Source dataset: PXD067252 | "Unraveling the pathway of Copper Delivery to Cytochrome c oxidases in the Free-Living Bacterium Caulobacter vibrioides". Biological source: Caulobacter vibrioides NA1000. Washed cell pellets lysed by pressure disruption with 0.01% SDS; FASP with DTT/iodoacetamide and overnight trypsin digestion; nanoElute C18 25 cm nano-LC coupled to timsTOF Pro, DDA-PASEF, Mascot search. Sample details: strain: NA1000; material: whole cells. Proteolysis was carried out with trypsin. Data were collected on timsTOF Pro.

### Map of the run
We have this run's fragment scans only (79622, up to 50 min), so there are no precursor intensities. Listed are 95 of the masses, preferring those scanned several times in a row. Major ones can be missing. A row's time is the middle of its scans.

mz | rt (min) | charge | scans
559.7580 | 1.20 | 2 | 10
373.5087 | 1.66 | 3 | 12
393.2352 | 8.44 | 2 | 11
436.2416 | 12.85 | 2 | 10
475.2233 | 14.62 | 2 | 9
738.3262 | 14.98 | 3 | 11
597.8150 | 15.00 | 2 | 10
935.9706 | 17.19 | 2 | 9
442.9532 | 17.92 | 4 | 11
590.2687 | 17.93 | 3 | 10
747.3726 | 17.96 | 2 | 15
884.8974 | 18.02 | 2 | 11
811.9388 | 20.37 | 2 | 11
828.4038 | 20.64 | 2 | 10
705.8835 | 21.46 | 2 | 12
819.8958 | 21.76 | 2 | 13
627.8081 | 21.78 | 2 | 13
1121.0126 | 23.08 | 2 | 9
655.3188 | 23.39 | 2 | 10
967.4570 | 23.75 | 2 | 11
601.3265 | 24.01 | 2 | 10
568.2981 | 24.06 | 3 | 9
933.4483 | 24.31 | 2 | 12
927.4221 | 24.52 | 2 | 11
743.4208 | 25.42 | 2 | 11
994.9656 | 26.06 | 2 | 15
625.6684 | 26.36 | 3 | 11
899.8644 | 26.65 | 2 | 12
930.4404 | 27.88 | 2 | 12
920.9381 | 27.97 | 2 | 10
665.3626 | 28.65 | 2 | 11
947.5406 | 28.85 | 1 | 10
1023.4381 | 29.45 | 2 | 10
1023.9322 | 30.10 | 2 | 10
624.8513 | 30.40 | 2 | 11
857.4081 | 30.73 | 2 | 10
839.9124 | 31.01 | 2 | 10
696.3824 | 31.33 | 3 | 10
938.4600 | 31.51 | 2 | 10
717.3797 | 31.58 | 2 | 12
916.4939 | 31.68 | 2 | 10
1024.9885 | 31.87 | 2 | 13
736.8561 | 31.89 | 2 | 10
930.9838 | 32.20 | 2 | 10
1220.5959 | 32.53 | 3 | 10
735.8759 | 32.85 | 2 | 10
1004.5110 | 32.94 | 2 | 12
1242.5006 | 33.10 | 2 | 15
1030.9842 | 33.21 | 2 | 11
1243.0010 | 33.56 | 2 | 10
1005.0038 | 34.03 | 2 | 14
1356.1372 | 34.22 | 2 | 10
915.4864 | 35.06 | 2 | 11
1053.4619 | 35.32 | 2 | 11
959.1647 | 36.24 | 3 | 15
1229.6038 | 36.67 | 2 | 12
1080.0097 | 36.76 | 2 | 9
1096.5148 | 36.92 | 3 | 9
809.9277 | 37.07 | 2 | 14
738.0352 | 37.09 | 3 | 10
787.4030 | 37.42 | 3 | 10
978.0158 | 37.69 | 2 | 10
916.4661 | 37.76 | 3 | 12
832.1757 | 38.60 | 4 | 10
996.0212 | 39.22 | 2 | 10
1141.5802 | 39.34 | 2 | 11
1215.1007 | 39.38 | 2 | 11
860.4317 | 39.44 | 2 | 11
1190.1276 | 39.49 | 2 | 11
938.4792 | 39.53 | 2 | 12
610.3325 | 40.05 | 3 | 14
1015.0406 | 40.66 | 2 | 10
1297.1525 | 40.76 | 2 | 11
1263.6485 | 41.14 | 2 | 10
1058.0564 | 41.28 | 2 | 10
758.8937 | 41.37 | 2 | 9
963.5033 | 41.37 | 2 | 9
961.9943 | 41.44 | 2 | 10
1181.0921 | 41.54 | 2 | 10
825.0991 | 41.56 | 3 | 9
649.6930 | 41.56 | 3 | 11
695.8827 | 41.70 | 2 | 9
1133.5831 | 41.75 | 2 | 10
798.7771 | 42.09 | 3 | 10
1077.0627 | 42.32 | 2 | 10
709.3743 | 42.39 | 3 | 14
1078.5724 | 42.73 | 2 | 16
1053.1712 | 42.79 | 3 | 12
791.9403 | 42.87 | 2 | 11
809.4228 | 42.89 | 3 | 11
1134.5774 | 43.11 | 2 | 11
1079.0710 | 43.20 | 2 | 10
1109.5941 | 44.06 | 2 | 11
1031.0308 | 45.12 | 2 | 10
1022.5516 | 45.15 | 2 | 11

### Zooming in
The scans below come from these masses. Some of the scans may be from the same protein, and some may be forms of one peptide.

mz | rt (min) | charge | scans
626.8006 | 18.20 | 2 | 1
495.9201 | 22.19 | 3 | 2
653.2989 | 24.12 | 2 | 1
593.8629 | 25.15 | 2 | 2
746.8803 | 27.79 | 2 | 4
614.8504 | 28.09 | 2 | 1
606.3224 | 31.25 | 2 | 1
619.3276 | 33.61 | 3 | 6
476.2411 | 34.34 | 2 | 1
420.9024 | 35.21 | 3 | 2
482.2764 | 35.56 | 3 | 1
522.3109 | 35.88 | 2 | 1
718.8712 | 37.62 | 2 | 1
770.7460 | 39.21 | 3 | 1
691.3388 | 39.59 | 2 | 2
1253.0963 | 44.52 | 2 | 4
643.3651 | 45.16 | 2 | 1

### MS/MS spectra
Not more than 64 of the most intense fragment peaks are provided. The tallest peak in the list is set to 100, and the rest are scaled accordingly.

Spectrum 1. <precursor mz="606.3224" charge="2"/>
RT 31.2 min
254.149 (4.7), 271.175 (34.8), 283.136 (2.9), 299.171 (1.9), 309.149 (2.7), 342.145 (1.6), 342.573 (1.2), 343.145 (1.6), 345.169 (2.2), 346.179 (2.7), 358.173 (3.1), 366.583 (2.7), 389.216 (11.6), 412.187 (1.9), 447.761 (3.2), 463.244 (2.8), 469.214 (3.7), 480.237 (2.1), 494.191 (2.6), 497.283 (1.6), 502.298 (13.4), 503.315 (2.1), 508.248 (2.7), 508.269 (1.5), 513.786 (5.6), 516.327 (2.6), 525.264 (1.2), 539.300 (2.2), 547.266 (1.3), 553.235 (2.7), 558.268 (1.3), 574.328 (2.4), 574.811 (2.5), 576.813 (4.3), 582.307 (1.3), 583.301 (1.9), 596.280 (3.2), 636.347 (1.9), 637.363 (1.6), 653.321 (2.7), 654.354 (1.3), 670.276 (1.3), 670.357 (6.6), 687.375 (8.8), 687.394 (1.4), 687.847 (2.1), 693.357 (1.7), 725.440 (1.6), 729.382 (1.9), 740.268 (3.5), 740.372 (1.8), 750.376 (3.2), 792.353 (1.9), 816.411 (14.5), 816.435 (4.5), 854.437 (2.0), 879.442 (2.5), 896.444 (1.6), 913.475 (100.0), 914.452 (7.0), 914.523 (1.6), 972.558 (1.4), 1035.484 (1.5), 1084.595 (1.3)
Marked peaks:
y3 +VDR: 389.216
y4 +L: 502.298
y6 +NA: 687.375
y7 +E: 816.411
y8 +P: 913.475
y9^2 +L: 513.786
b4: 299.171
b6 +PE: 525.264
y6-17: 670.357
y8-17: 896.444
a4: 271.175
First choice: GAGLPENALVDR
Conf.: 0.99
Could also be: none
From: Vanillate demethylase oxygenase subunit A vanA (vanA, A0A0H3CAL1)

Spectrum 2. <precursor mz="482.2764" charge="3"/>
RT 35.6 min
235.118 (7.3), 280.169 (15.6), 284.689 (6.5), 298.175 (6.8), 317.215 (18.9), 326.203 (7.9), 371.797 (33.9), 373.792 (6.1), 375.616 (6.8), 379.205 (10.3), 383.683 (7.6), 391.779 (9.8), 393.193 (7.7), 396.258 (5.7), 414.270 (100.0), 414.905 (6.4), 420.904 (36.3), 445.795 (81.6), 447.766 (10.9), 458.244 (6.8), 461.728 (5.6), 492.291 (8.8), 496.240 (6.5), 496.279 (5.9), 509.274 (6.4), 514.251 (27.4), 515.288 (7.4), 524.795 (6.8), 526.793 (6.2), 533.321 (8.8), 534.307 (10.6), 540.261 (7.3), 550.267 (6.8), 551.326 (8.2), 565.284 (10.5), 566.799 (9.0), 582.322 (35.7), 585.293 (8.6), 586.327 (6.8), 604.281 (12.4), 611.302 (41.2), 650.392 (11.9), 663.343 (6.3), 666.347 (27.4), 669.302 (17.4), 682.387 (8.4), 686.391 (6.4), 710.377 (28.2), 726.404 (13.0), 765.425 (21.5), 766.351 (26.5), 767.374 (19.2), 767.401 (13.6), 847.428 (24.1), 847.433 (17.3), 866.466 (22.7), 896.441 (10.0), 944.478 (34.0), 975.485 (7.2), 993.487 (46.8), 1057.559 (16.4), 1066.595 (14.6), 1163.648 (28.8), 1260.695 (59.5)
Marked peaks:
y3 +LGK: 317.215
y4 +P: 414.270
y5 +H: 551.326
y6 +V: 650.392
y7 +D: 765.425
y8 +T: 866.466
y10 +SL: 1066.595
y11 +P: 1163.648
y11^2: 582.322
y12 +P: 1260.695
y12^3: 420.904
y4-18: 396.258
y5-17: 534.307
y10-18^2: 524.795
internal PSL: 298.175
internal PPSLT: 496.279
internal PSLTD: 514.251
internal PPSLTD: 611.302
First choice: LAPPSLTDVHPLGK
Conf.: 0.99
Could also be: none
From: glutathione transferase (CCNA_03185, A0A0H3CBN5)

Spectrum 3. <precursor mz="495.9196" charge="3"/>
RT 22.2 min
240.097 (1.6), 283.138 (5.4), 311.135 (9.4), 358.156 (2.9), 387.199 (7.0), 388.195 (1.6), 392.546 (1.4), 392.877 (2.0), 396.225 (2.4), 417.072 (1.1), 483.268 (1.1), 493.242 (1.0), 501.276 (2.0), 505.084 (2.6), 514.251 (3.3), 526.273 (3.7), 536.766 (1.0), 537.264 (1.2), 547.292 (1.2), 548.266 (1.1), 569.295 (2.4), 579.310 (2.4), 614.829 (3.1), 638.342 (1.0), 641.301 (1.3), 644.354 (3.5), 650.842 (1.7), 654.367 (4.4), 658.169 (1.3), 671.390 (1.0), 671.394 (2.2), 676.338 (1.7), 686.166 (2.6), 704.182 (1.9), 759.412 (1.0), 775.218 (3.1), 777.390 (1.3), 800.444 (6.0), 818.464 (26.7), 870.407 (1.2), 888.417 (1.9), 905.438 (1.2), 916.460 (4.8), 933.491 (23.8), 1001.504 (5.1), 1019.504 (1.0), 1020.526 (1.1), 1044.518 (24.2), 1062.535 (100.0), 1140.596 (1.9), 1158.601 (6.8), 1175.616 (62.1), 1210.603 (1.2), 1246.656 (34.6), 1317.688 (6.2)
Marked peaks: no assignments
First choice: unassigned

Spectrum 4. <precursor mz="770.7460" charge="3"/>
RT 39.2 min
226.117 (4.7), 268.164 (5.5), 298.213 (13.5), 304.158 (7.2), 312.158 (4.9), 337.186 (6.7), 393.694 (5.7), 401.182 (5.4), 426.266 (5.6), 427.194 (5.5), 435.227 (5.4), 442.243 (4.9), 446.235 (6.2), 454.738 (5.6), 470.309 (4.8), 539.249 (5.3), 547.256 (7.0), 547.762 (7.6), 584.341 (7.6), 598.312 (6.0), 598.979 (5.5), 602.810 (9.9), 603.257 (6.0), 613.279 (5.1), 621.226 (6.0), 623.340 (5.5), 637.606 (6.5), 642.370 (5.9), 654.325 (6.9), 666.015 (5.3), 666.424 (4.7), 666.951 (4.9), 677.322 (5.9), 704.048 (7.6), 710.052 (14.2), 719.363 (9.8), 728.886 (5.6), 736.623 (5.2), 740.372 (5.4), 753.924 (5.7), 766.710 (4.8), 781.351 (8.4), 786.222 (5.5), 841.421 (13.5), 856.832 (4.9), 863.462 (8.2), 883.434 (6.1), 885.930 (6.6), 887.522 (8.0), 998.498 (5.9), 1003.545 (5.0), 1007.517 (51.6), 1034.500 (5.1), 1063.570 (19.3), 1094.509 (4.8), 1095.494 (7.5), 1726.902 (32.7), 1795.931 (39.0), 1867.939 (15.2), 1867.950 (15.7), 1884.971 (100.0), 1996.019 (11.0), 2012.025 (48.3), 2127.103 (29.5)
Marked peaks: no assignments
First choice: unknown

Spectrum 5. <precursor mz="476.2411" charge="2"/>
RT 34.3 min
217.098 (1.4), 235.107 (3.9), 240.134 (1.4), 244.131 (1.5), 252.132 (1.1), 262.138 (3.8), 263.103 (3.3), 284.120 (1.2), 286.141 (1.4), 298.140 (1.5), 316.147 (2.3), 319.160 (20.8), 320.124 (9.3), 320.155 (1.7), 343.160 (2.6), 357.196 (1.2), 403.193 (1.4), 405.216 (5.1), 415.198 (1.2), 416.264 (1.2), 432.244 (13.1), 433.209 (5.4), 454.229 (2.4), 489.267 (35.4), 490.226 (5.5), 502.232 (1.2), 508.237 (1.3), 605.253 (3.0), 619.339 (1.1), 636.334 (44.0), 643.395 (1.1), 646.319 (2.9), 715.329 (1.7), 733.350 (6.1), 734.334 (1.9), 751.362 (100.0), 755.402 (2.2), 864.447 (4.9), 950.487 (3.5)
Marked peaks:
y2 +DK: 262.138
y3 +G: 319.160
y4 +I: 432.244
y5 +G: 489.267
y6 +F: 636.334
y7 +D: 751.362
y8 +L: 864.447
b3 +SLD: 316.147
y2-18: 244.131
y7-18: 733.350
y7-17: 734.334
b3-18: 298.140
b5-18: 502.232
internal DF-28: 235.107
internal DF: 263.103
internal IGD: 286.141
internal DFG: 320.124
internal GIGD: 343.160
internal LDFG: 433.209
First choice: SLDFGIGDK
Conf.: 0.99
Could also be: none
From: Phosphonates-binding protein (CCNA_00367, A0A0H3C4D8)

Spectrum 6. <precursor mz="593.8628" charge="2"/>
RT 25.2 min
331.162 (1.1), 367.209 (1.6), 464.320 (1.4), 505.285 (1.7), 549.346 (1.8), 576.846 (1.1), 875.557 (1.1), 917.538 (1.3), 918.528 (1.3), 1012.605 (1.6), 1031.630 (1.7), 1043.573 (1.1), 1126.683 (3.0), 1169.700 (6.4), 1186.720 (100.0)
Marked peaks:
y8: 917.538
b8: 875.557
b9 +H: 1012.605
y4-17: 505.285
b3-17: 367.209
prec: 1186.720
First choice: RINPLAPIHR
Conf.: 0.90
Could also be: none
From: Low-affinity zinc transport protein (CCNA_00323, A0A0H3C3B1)

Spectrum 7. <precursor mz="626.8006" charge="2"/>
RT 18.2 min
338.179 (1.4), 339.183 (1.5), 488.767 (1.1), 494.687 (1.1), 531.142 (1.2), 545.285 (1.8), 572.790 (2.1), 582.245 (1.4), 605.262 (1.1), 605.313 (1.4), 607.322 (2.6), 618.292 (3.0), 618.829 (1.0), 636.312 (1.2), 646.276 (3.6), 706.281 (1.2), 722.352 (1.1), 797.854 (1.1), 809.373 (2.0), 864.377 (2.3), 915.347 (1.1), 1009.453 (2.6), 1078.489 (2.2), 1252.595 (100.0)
Marked peaks:
y5: 607.322
y6 +D: 722.352
y7 +S: 809.373
y9 +AE: 1009.453
b6: 646.276
b8 +AF: 864.377
b10 +VD: 1078.489
prec-17^2: 618.292
First choice: SRAESDAFVDR
Conf.: 0.90
Could also be: none
From: Ribosomal-protein-alanine acetyltransferase (CCNA_00213, A0A0H3C318)

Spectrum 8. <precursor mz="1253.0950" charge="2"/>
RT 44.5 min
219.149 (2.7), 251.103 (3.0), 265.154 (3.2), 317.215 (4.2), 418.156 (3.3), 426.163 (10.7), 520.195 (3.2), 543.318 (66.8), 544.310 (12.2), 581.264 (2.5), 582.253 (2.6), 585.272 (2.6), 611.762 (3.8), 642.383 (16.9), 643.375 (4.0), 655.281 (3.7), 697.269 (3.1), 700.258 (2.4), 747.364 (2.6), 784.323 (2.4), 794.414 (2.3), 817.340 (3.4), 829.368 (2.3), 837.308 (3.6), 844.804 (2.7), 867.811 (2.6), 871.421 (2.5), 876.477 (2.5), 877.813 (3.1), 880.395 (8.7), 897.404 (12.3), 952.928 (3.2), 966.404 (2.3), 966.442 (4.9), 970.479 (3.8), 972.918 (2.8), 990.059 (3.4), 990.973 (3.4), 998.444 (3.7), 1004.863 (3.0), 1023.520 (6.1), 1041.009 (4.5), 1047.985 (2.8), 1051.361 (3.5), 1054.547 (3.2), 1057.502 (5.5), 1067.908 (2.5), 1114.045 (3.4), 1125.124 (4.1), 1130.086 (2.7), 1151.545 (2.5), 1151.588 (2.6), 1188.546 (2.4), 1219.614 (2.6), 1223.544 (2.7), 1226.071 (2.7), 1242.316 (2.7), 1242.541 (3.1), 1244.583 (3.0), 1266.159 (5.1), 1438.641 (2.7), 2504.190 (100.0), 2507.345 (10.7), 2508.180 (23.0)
Marked peaks:
y3 +VAK: 317.215
y5 +PE: 543.318
y6 +V: 642.383
y8 +SF: 876.477
y9 +M[+15.9949]: 1023.520
y10 +Q: 1151.588
y19^2: 990.973
y21^2 +FV: 1114.045
b3 +DYF: 426.163
b5 +VG: 582.253
b6 +D: 697.269
b7 +S: 784.323
b8 +L: 897.404
b9 +T: 998.444
b12-18: 1223.544
a2: 251.103
prec-17^2: 1244.583
First choice: DYFVGDSLTGADIQM[+15.9949]SFVPEVAK
Conf.: 0.99
Could also be: none
From: glutathione transferase (CCNA_03185, A0A0H3CBN5)

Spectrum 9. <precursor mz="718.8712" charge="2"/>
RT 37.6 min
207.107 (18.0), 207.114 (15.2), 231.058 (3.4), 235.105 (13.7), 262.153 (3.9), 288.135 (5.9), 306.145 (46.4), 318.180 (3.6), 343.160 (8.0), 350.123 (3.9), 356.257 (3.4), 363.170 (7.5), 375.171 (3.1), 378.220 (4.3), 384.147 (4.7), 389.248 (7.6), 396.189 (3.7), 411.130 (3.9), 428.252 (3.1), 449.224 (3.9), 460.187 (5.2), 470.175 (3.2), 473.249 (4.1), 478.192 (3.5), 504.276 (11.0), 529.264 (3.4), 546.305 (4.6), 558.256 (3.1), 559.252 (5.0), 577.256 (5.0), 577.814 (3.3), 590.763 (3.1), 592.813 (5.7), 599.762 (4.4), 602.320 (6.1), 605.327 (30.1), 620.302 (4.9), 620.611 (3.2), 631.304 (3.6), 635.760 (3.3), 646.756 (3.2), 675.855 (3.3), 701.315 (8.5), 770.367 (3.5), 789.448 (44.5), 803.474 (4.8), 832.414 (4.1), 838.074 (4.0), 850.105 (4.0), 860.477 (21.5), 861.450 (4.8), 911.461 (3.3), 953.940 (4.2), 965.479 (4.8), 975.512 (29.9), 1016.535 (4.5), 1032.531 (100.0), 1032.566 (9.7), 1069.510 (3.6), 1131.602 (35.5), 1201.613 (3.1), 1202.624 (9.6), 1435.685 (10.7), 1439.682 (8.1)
Marked peaks:
y3 +TIR: 389.248
y4 +D: 504.276
y5 +T: 605.327
y7 +AL: 789.448
y8 +A: 860.477
y9 +D: 975.512
y10 +G: 1032.531
y11 +V: 1131.602
y12 +A: 1202.624
b2 +SF: 235.105
b3 +A: 306.145
b6 +VGD: 577.256
b9 +AAL: 832.414
y12-18^2: 592.813
b3-18: 288.135
b6-18: 559.252
b8-18: 701.315
a2: 207.114
internal FAV: 318.180
internal AVGD: 343.160
First choice: SFAVGDAALTDTIR
Conf.: 0.99
Could also be: none
From: Vanillate demethylase oxygenase subunit A vanA (vanA, A0A0H3CAL1)

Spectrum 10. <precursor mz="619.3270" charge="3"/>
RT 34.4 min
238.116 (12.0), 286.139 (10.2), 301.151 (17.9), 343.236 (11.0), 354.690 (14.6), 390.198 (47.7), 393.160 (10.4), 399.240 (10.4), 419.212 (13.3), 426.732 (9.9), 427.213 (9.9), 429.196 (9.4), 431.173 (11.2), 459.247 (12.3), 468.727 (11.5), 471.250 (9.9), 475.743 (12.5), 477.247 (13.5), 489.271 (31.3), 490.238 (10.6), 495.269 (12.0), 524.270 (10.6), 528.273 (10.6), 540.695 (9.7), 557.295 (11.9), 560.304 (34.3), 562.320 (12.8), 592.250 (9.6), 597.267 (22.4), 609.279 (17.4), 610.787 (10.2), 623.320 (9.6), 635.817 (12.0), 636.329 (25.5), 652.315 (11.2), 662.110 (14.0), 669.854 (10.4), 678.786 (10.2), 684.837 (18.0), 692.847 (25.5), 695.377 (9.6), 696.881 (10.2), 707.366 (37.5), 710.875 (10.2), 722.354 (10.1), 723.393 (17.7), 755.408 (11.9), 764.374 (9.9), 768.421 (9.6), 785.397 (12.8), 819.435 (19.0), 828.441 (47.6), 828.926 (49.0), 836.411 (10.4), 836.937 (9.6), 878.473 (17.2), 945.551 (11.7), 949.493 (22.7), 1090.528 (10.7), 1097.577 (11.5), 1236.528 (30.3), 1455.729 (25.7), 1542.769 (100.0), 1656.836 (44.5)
Marked peaks:
y4: 390.198
y5 +V: 489.271
y6 +A: 560.304
y7 +F: 707.366
y13^2: 692.847
y14 +A: 1455.729
y15 +S: 1542.769
y16^2 +I: 828.441
y3-18: 301.151
y9-17^2: 459.247
y16-18^2: 819.435
internal VAN[+0.9840]: 286.139
First choice: TVISANHQANLFAVAN[+0.9840]GK
Conf.: 0.80
Could also be: none
From: Phosphonates-binding protein (CCNA_00367, A0A0H3C4D8), if the peptide is right

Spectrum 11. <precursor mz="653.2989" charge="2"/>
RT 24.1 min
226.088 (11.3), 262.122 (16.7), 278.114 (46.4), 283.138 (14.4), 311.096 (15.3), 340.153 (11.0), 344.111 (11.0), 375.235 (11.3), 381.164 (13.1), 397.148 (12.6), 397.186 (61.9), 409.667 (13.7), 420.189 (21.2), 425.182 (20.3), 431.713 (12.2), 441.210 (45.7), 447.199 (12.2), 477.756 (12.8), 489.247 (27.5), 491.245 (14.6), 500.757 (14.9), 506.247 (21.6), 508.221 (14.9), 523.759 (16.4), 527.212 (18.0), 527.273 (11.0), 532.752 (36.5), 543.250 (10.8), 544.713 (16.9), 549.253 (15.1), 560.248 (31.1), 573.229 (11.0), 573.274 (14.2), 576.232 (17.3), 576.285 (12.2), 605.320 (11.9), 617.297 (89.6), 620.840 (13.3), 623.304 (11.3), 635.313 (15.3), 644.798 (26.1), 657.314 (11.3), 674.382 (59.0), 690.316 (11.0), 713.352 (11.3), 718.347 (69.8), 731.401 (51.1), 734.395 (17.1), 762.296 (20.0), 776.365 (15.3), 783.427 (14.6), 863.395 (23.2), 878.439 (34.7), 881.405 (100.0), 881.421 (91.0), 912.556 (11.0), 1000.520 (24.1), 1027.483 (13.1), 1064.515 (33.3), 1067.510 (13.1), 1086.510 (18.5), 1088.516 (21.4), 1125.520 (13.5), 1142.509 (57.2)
Marked peaks:
y4: 489.247
y5 +Q: 617.297
y6 +T: 718.347
y7 +Y: 881.405
y7^2: 441.210
y9^2 +GF: 543.250
y10 +G: 1142.509
b3 +YGG: 278.114
b4 +F: 425.182
y7-18: 863.395
y9-18: 1067.510
a4: 397.186
First choice: YGGFYTQDQAR
Conf.: 0.99
Could also be: none
From: beta-N-acetylhexosaminidase (CCNA_00456, A0A0H3C3S4)

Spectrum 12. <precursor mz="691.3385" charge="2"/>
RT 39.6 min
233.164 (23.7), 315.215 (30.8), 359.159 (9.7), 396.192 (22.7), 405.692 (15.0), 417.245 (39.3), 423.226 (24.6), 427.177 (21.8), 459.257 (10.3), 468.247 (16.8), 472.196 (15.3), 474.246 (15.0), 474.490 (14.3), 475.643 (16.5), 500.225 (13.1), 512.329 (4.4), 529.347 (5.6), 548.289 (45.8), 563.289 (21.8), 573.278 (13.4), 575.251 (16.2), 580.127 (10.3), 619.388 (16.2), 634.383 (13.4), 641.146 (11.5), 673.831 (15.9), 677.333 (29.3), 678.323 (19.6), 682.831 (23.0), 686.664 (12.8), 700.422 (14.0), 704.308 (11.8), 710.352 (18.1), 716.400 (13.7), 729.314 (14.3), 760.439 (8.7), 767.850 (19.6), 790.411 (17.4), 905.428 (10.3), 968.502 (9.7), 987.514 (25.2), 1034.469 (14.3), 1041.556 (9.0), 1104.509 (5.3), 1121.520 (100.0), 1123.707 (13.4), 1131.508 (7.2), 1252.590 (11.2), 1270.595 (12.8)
Marked peaks:
y3 +LER: 417.245
y4 +M: 548.289
y5 +E: 677.333
y6 +L: 790.411
y7 +D: 905.428
y8 +E: 1034.469
y9 +S: 1121.520
y9-17: 1104.509
a2: 233.164
prec-17^2: 682.831
First choice: IFSEDLEMLER
Conf.: 0.99
Could also be: none
From: Vanillate demethylase oxygenase subunit A vanA (vanA, A0A0H3CAL1)

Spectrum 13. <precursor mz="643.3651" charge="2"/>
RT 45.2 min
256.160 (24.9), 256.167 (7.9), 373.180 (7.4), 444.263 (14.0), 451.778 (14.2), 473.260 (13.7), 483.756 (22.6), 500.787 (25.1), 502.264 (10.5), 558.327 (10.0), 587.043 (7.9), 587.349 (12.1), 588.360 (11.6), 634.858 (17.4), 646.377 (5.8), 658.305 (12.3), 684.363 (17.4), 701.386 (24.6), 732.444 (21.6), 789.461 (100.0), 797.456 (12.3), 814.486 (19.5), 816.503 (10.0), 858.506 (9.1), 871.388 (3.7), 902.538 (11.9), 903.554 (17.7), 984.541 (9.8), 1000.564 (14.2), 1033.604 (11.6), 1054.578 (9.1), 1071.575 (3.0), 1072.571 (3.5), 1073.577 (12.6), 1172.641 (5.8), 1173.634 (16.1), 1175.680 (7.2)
Marked peaks:
y5: 587.349
y6 +N: 701.386
y7 +L: 814.486
y8 +W: 1000.564
y8^2: 500.787
y9 +A: 1071.575
y10 +T: 1172.641
y6-17: 684.363
y7-17: 797.456
y9-17: 1054.578
prec-17^2: 634.858
y9 isotope: 1072.571
First choice: ITAWLNDLLAR
Conf.: 0.99
Could also be: none
From: Low-affinity zinc transport protein (CCNA_00323, A0A0H3C3B1)

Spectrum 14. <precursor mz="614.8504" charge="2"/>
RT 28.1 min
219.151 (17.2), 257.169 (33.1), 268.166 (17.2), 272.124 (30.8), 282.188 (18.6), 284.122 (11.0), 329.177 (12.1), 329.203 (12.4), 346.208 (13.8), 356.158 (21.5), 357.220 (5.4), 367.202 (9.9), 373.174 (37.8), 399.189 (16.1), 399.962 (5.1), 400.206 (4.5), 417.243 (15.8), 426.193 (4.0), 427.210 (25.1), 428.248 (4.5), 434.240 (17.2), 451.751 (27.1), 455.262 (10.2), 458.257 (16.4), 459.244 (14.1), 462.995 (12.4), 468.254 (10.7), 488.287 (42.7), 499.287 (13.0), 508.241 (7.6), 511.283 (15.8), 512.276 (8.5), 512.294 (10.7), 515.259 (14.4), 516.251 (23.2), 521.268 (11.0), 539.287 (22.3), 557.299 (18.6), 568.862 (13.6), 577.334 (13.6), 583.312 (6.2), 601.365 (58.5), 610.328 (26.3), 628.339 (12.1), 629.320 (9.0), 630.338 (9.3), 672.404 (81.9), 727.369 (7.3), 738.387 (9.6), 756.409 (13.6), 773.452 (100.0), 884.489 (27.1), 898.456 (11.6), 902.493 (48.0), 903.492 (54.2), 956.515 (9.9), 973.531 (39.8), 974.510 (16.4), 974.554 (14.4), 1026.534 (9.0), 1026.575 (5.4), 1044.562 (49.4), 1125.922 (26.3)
Marked peaks:
y3 +QAK: 346.208
y4 +A: 417.243
y5 +A: 488.287
y6 +L: 601.365
y7 +A: 672.404
y8 +T: 773.452
y9 +E: 902.493
y9^2: 451.751
y10 +A: 973.531
y11 +A: 1044.562
b6: 557.299
b7 +A: 628.339
y3-17: 329.177
y9-18: 884.489
y10-17: 956.515
b6-18: 539.287
b7-18: 610.328
internal AAE: 272.124
internal AAET: 373.174
y9 isotope: 903.492
First choice: AIAAETALAAQAK
Conf.: 0.99
Could also be: none
From: Vanillate demethylase oxygenase subunit A vanA (vanA, A0A0H3CAL1)

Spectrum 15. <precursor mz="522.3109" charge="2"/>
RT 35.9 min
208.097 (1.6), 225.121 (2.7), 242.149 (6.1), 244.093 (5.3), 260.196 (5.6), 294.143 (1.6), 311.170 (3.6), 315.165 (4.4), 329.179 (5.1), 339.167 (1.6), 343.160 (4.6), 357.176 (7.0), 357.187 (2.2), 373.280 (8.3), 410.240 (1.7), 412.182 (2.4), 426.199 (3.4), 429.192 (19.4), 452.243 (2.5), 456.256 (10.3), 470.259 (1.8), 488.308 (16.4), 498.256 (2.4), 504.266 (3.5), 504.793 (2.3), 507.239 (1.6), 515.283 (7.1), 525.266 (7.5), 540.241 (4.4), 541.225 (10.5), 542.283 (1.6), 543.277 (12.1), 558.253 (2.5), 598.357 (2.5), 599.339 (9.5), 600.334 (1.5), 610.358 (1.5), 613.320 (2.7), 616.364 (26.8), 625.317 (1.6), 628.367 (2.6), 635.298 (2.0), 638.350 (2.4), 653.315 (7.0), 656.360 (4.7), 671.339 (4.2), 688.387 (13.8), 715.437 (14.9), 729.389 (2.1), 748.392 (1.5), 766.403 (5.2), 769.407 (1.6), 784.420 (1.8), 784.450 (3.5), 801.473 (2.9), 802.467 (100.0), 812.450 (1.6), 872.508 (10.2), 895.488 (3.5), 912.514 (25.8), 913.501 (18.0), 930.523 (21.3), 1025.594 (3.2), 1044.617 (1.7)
Marked peaks:
y2 +LK: 260.196
y3 +L: 373.280
y4 +D: 488.308
y5 +Q: 616.364
y6 +V: 715.437
y7 +S: 802.467
y8 +Q: 930.523
b2 +IQ: 242.149
b3 +S: 329.179
b6 +VQD: 671.339
b7 +L: 784.420
y5-18: 598.357
y5-17: 599.339
y7-18: 784.450
y8-18: 912.514
y8-17: 913.501
b2-17: 225.121
b3-18: 311.170
b4-18: 410.240
b7-18: 766.403
internal QD: 244.093
internal QSV: 315.165
internal VQD: 343.160
internal QDL: 357.176
internal QDLL: 470.259
First choice: IQSVQDLLK
Conf.: 0.99
Could also be: none
From: Phosphonates-binding protein (CCNA_00367, A0A0H3C4D8)
Probable second peptide in the scan: AVAIAIEDIK (2+), giving y4 504.266, y6 688.387, y7 801.473, y8 872.508

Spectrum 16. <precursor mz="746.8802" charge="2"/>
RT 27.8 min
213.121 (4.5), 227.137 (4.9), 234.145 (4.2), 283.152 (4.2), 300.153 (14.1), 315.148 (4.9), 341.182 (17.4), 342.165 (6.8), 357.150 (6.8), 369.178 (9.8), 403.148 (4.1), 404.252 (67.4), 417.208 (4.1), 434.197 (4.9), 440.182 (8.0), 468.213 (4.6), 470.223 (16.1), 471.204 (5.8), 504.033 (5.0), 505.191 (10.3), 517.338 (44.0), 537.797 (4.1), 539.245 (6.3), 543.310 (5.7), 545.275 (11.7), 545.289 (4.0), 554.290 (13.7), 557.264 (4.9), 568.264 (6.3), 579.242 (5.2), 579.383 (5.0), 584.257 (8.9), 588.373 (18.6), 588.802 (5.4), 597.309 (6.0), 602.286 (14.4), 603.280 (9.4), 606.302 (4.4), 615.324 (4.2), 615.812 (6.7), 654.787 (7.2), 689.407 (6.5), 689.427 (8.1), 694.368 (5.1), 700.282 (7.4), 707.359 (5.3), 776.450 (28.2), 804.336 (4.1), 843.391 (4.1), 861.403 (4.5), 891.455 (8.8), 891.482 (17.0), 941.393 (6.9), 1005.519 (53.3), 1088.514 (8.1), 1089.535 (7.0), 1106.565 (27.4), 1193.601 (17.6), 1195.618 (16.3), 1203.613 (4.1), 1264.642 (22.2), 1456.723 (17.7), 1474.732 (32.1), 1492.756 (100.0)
Marked peaks:
y2 +SK: 234.145
y4 +GL: 404.252
y5 +I: 517.338
y6 +A: 588.373
y7 +T: 689.427
y8 +S: 776.450
y9 +N[+0.9840]: 891.482
y10 +N: 1005.519
y11 +T: 1106.565
y12 +S: 1193.601
y12^2: 597.309
y13 +A: 1264.642
b3 +LDA: 300.153
b6 +STN: 602.286
b8 +N[+0.9840]S: 804.336
y11-17: 1089.535
y11-17^2: 545.275
y12-17^2: 588.802
b4-18: 369.178
b5-18: 470.223
b6-18: 584.257
b7-17: 700.282
prec: 1492.756
First choice: LDASTNN[+0.9840]STAIGLSK
Conf.: 0.99
Could also be: none
From: Phosphonates-binding protein (CCNA_00367, A0A0H3C4D8)

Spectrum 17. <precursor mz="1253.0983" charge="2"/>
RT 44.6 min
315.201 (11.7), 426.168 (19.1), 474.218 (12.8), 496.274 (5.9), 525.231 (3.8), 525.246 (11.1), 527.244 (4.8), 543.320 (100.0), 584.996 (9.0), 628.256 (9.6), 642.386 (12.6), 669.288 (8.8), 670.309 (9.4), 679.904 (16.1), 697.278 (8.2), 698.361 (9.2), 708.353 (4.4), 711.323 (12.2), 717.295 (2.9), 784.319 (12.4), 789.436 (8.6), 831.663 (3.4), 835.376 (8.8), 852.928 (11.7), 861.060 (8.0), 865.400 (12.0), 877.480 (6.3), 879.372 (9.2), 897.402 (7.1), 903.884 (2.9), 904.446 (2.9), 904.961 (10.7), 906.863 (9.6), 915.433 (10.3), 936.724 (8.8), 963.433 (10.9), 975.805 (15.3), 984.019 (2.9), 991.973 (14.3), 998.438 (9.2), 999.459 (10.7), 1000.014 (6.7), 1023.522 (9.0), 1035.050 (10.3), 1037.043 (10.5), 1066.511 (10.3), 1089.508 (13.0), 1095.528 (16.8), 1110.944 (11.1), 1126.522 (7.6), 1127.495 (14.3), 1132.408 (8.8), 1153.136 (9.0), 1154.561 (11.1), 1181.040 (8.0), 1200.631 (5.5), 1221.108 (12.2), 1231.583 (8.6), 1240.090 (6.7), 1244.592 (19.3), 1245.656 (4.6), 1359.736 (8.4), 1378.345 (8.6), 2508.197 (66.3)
Same precursor as scan 8 and at about the same time. Recurring here: scan 8's b3, b6, b7, b8, b9, y5, y6 and y9.
Marked peaks:
y5: 543.320
y6 +V: 642.386
y7 +F: 789.436
y9 +M[+15.9949]S: 1023.522
y17^2: 904.961
b3 +DYF: 426.168
b4 +V: 525.231
b6 +GD: 697.278
b7 +S: 784.319
b8 +L: 897.402
b9 +T: 998.438
b11 +GA: 1126.522
y16-17^2: 852.928
b8-18: 879.372
a6: 669.288
prec-64^2: 1221.108
prec-17^2: 1244.592
First choice: DYFVGDSLTGADIQM[+15.9949]SFVPEVAK
Conf.: 0.99
Could also be: none
From: glutathione transferase (CCNA_03185, A0A0H3CBN5)

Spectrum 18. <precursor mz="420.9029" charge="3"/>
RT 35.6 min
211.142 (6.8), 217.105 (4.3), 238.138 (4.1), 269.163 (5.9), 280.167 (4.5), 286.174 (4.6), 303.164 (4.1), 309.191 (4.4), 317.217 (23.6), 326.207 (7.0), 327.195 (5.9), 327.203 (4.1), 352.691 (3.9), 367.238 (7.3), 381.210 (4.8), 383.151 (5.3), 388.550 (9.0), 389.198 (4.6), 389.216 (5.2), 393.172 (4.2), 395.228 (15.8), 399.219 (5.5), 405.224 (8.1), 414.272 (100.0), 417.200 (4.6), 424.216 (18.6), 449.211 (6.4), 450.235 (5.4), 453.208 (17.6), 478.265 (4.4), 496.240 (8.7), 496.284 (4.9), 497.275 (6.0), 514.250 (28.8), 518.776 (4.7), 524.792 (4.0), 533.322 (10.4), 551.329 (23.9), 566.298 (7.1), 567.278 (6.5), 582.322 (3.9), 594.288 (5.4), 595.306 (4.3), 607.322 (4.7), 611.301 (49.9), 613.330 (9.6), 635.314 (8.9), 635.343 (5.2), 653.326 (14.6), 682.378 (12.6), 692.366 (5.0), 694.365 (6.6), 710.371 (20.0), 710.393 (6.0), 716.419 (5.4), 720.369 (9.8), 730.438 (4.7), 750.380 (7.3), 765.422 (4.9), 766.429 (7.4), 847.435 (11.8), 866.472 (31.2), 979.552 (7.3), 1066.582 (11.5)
Compared with scan 2, this peptide measures about 184.12 Da lighter. Recurring here: that scan's y3, y4, y5, y7, y8, y10 and y11^2.
Marked peaks:
y3 +LGK: 317.217
y4 +P: 414.272
y5 +H: 551.329
y7 +DV: 765.422
y8 +T: 866.472
y9 +L: 979.552
y10 +S: 1066.582
y11^2 +P: 582.322
y11^3: 388.550
b4: 395.228
b6 +TD: 611.301
b7 +V: 710.371
b8 +H: 847.435
b8^2: 424.216
y10-18^2: 524.792
b5-18: 478.265
b7-18: 692.366
a7: 682.378
internal PL: 211.142
internal HPLG: 405.224
internal SLTD: 417.200
internal DVHP: 449.211
internal TDVH: 453.208
internal PSLTD: 514.250
First choice: PPSLTDVHPLGK
Conf.: 0.99
Could also be: none
From: glutathione transferase (CCNA_03185, A0A0H3CBN5)

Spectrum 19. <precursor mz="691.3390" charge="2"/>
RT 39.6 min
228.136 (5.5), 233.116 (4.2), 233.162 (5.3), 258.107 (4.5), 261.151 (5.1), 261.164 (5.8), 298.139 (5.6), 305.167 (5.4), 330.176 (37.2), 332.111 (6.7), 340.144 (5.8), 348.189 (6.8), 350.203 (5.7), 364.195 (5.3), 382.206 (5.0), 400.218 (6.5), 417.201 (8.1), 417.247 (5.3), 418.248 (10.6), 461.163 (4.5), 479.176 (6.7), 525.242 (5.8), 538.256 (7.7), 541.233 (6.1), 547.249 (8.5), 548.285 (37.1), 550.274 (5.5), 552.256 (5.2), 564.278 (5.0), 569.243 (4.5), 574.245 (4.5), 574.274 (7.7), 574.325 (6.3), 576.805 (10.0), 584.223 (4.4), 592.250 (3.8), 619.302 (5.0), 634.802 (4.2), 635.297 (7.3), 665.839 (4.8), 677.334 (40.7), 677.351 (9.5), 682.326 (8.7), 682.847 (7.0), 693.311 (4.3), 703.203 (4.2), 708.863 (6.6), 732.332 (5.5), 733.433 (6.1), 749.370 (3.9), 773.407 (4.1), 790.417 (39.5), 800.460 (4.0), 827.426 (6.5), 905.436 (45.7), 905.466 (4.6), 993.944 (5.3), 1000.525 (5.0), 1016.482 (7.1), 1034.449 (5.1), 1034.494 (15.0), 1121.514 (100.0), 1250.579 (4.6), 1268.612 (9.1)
Same precursor as scan 12 and at about the same time. Recurring here: that scan's y3, y4, y5, y6, y7 and y9.
Marked peaks:
y3 +LER: 417.247
y4 +M: 548.285
y5 +E: 677.334
y6 +L: 790.417
y7 +D: 905.436
y8 +E: 1034.494
y9 +S: 1121.514
y10^2 +F: 634.802
b2 +IF: 261.164
b3 +S: 348.189
b5 +ED: 592.250
y3-17: 400.218
y8-18: 1016.482
y9-18^2: 552.256
y10-18: 1250.579
b3-18: 330.176
b5-18: 574.245
a2: 233.162
prec-18^2: 682.326
internal SED: 332.111
internal FSED: 479.176
First choice: IFSEDLEMLER
Conf.: 0.99
Could also be: none
From: Vanillate demethylase oxygenase subunit A vanA (vanA, A0A0H3CAL1)

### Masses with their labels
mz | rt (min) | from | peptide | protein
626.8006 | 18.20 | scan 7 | SRAESDAFVDR | Ribosomal-protein-alanine acetyltransferase (A0A0H3C318)
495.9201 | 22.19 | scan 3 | unknown | -
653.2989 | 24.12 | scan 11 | YGGFYTQDQAR | beta-N-acetylhexosaminidase (A0A0H3C3S4)
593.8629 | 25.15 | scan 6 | RINPLAPIHR | Low-affinity zinc transport protein (A0A0H3C3B1)
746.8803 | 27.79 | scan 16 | LDASTNN[+0.9840]STAIGLSK | Phosphonates-binding protein (A0A0H3C4D8)
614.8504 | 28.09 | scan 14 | AIAAETALAAQAK | vanA
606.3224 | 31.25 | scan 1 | GAGLPENALVDR | vanA
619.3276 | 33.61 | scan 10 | TVISANHQANLFAVAN[+0.9840]GK (uncertain) | Phosphonates-binding protein (A0A0H3C4D8), if the peptide is right
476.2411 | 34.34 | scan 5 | SLDFGIGDK | Phosphonates-binding protein (A0A0H3C4D8)
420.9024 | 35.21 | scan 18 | PPSLTDVHPLGK | glutathione transferase (A0A0H3CBN5)
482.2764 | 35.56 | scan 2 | LAPPSLTDVHPLGK | glutathione transferase (A0A0H3CBN5)
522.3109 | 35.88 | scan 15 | IQSVQDLLK | Phosphonates-binding protein (A0A0H3C4D8)
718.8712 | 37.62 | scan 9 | SFAVGDAALTDTIR | vanA
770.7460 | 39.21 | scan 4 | unknown | -
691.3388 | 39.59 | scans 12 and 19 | IFSEDLEMLER | vanA
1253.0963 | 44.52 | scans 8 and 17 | DYFVGDSLTGADIQM[+15.9949]SFVPEVAK | glutathione transferase (A0A0H3CBN5)
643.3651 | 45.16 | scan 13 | ITAWLNDLLAR | Low-affinity zinc transport protein (A0A0H3C3B1)

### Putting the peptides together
- Scans 1, 9, 12, 14 and 19: 4 peptides of Vanillate demethylase oxygenase subunit A vanA (vanA, A0A0H3CAL1). These scans cover residues 215-226, 285-298, 304-314 and 346-358 of its 358 residues.
- Scans 2, 8, 17 and 18: 3 peptides of glutathione transferase (CCNA_03185, A0A0H3CBN5). These scans cover residues 39-52 and 148-170 of its 208 residues.
- Scans 5, 15 and 16: 3 peptides of Phosphonates-binding protein (CCNA_00367, A0A0H3C4D8). These scans cover residues 133-141, 145-153 and 198-212 of its 341 residues. Scan 10 may belong here too.
- Scans 6 and 13: 2 peptides of Low-affinity zinc transport protein (CCNA_00323, A0A0H3C3B1). These scans cover residues 180-189 and 286-296 of its 365 residues.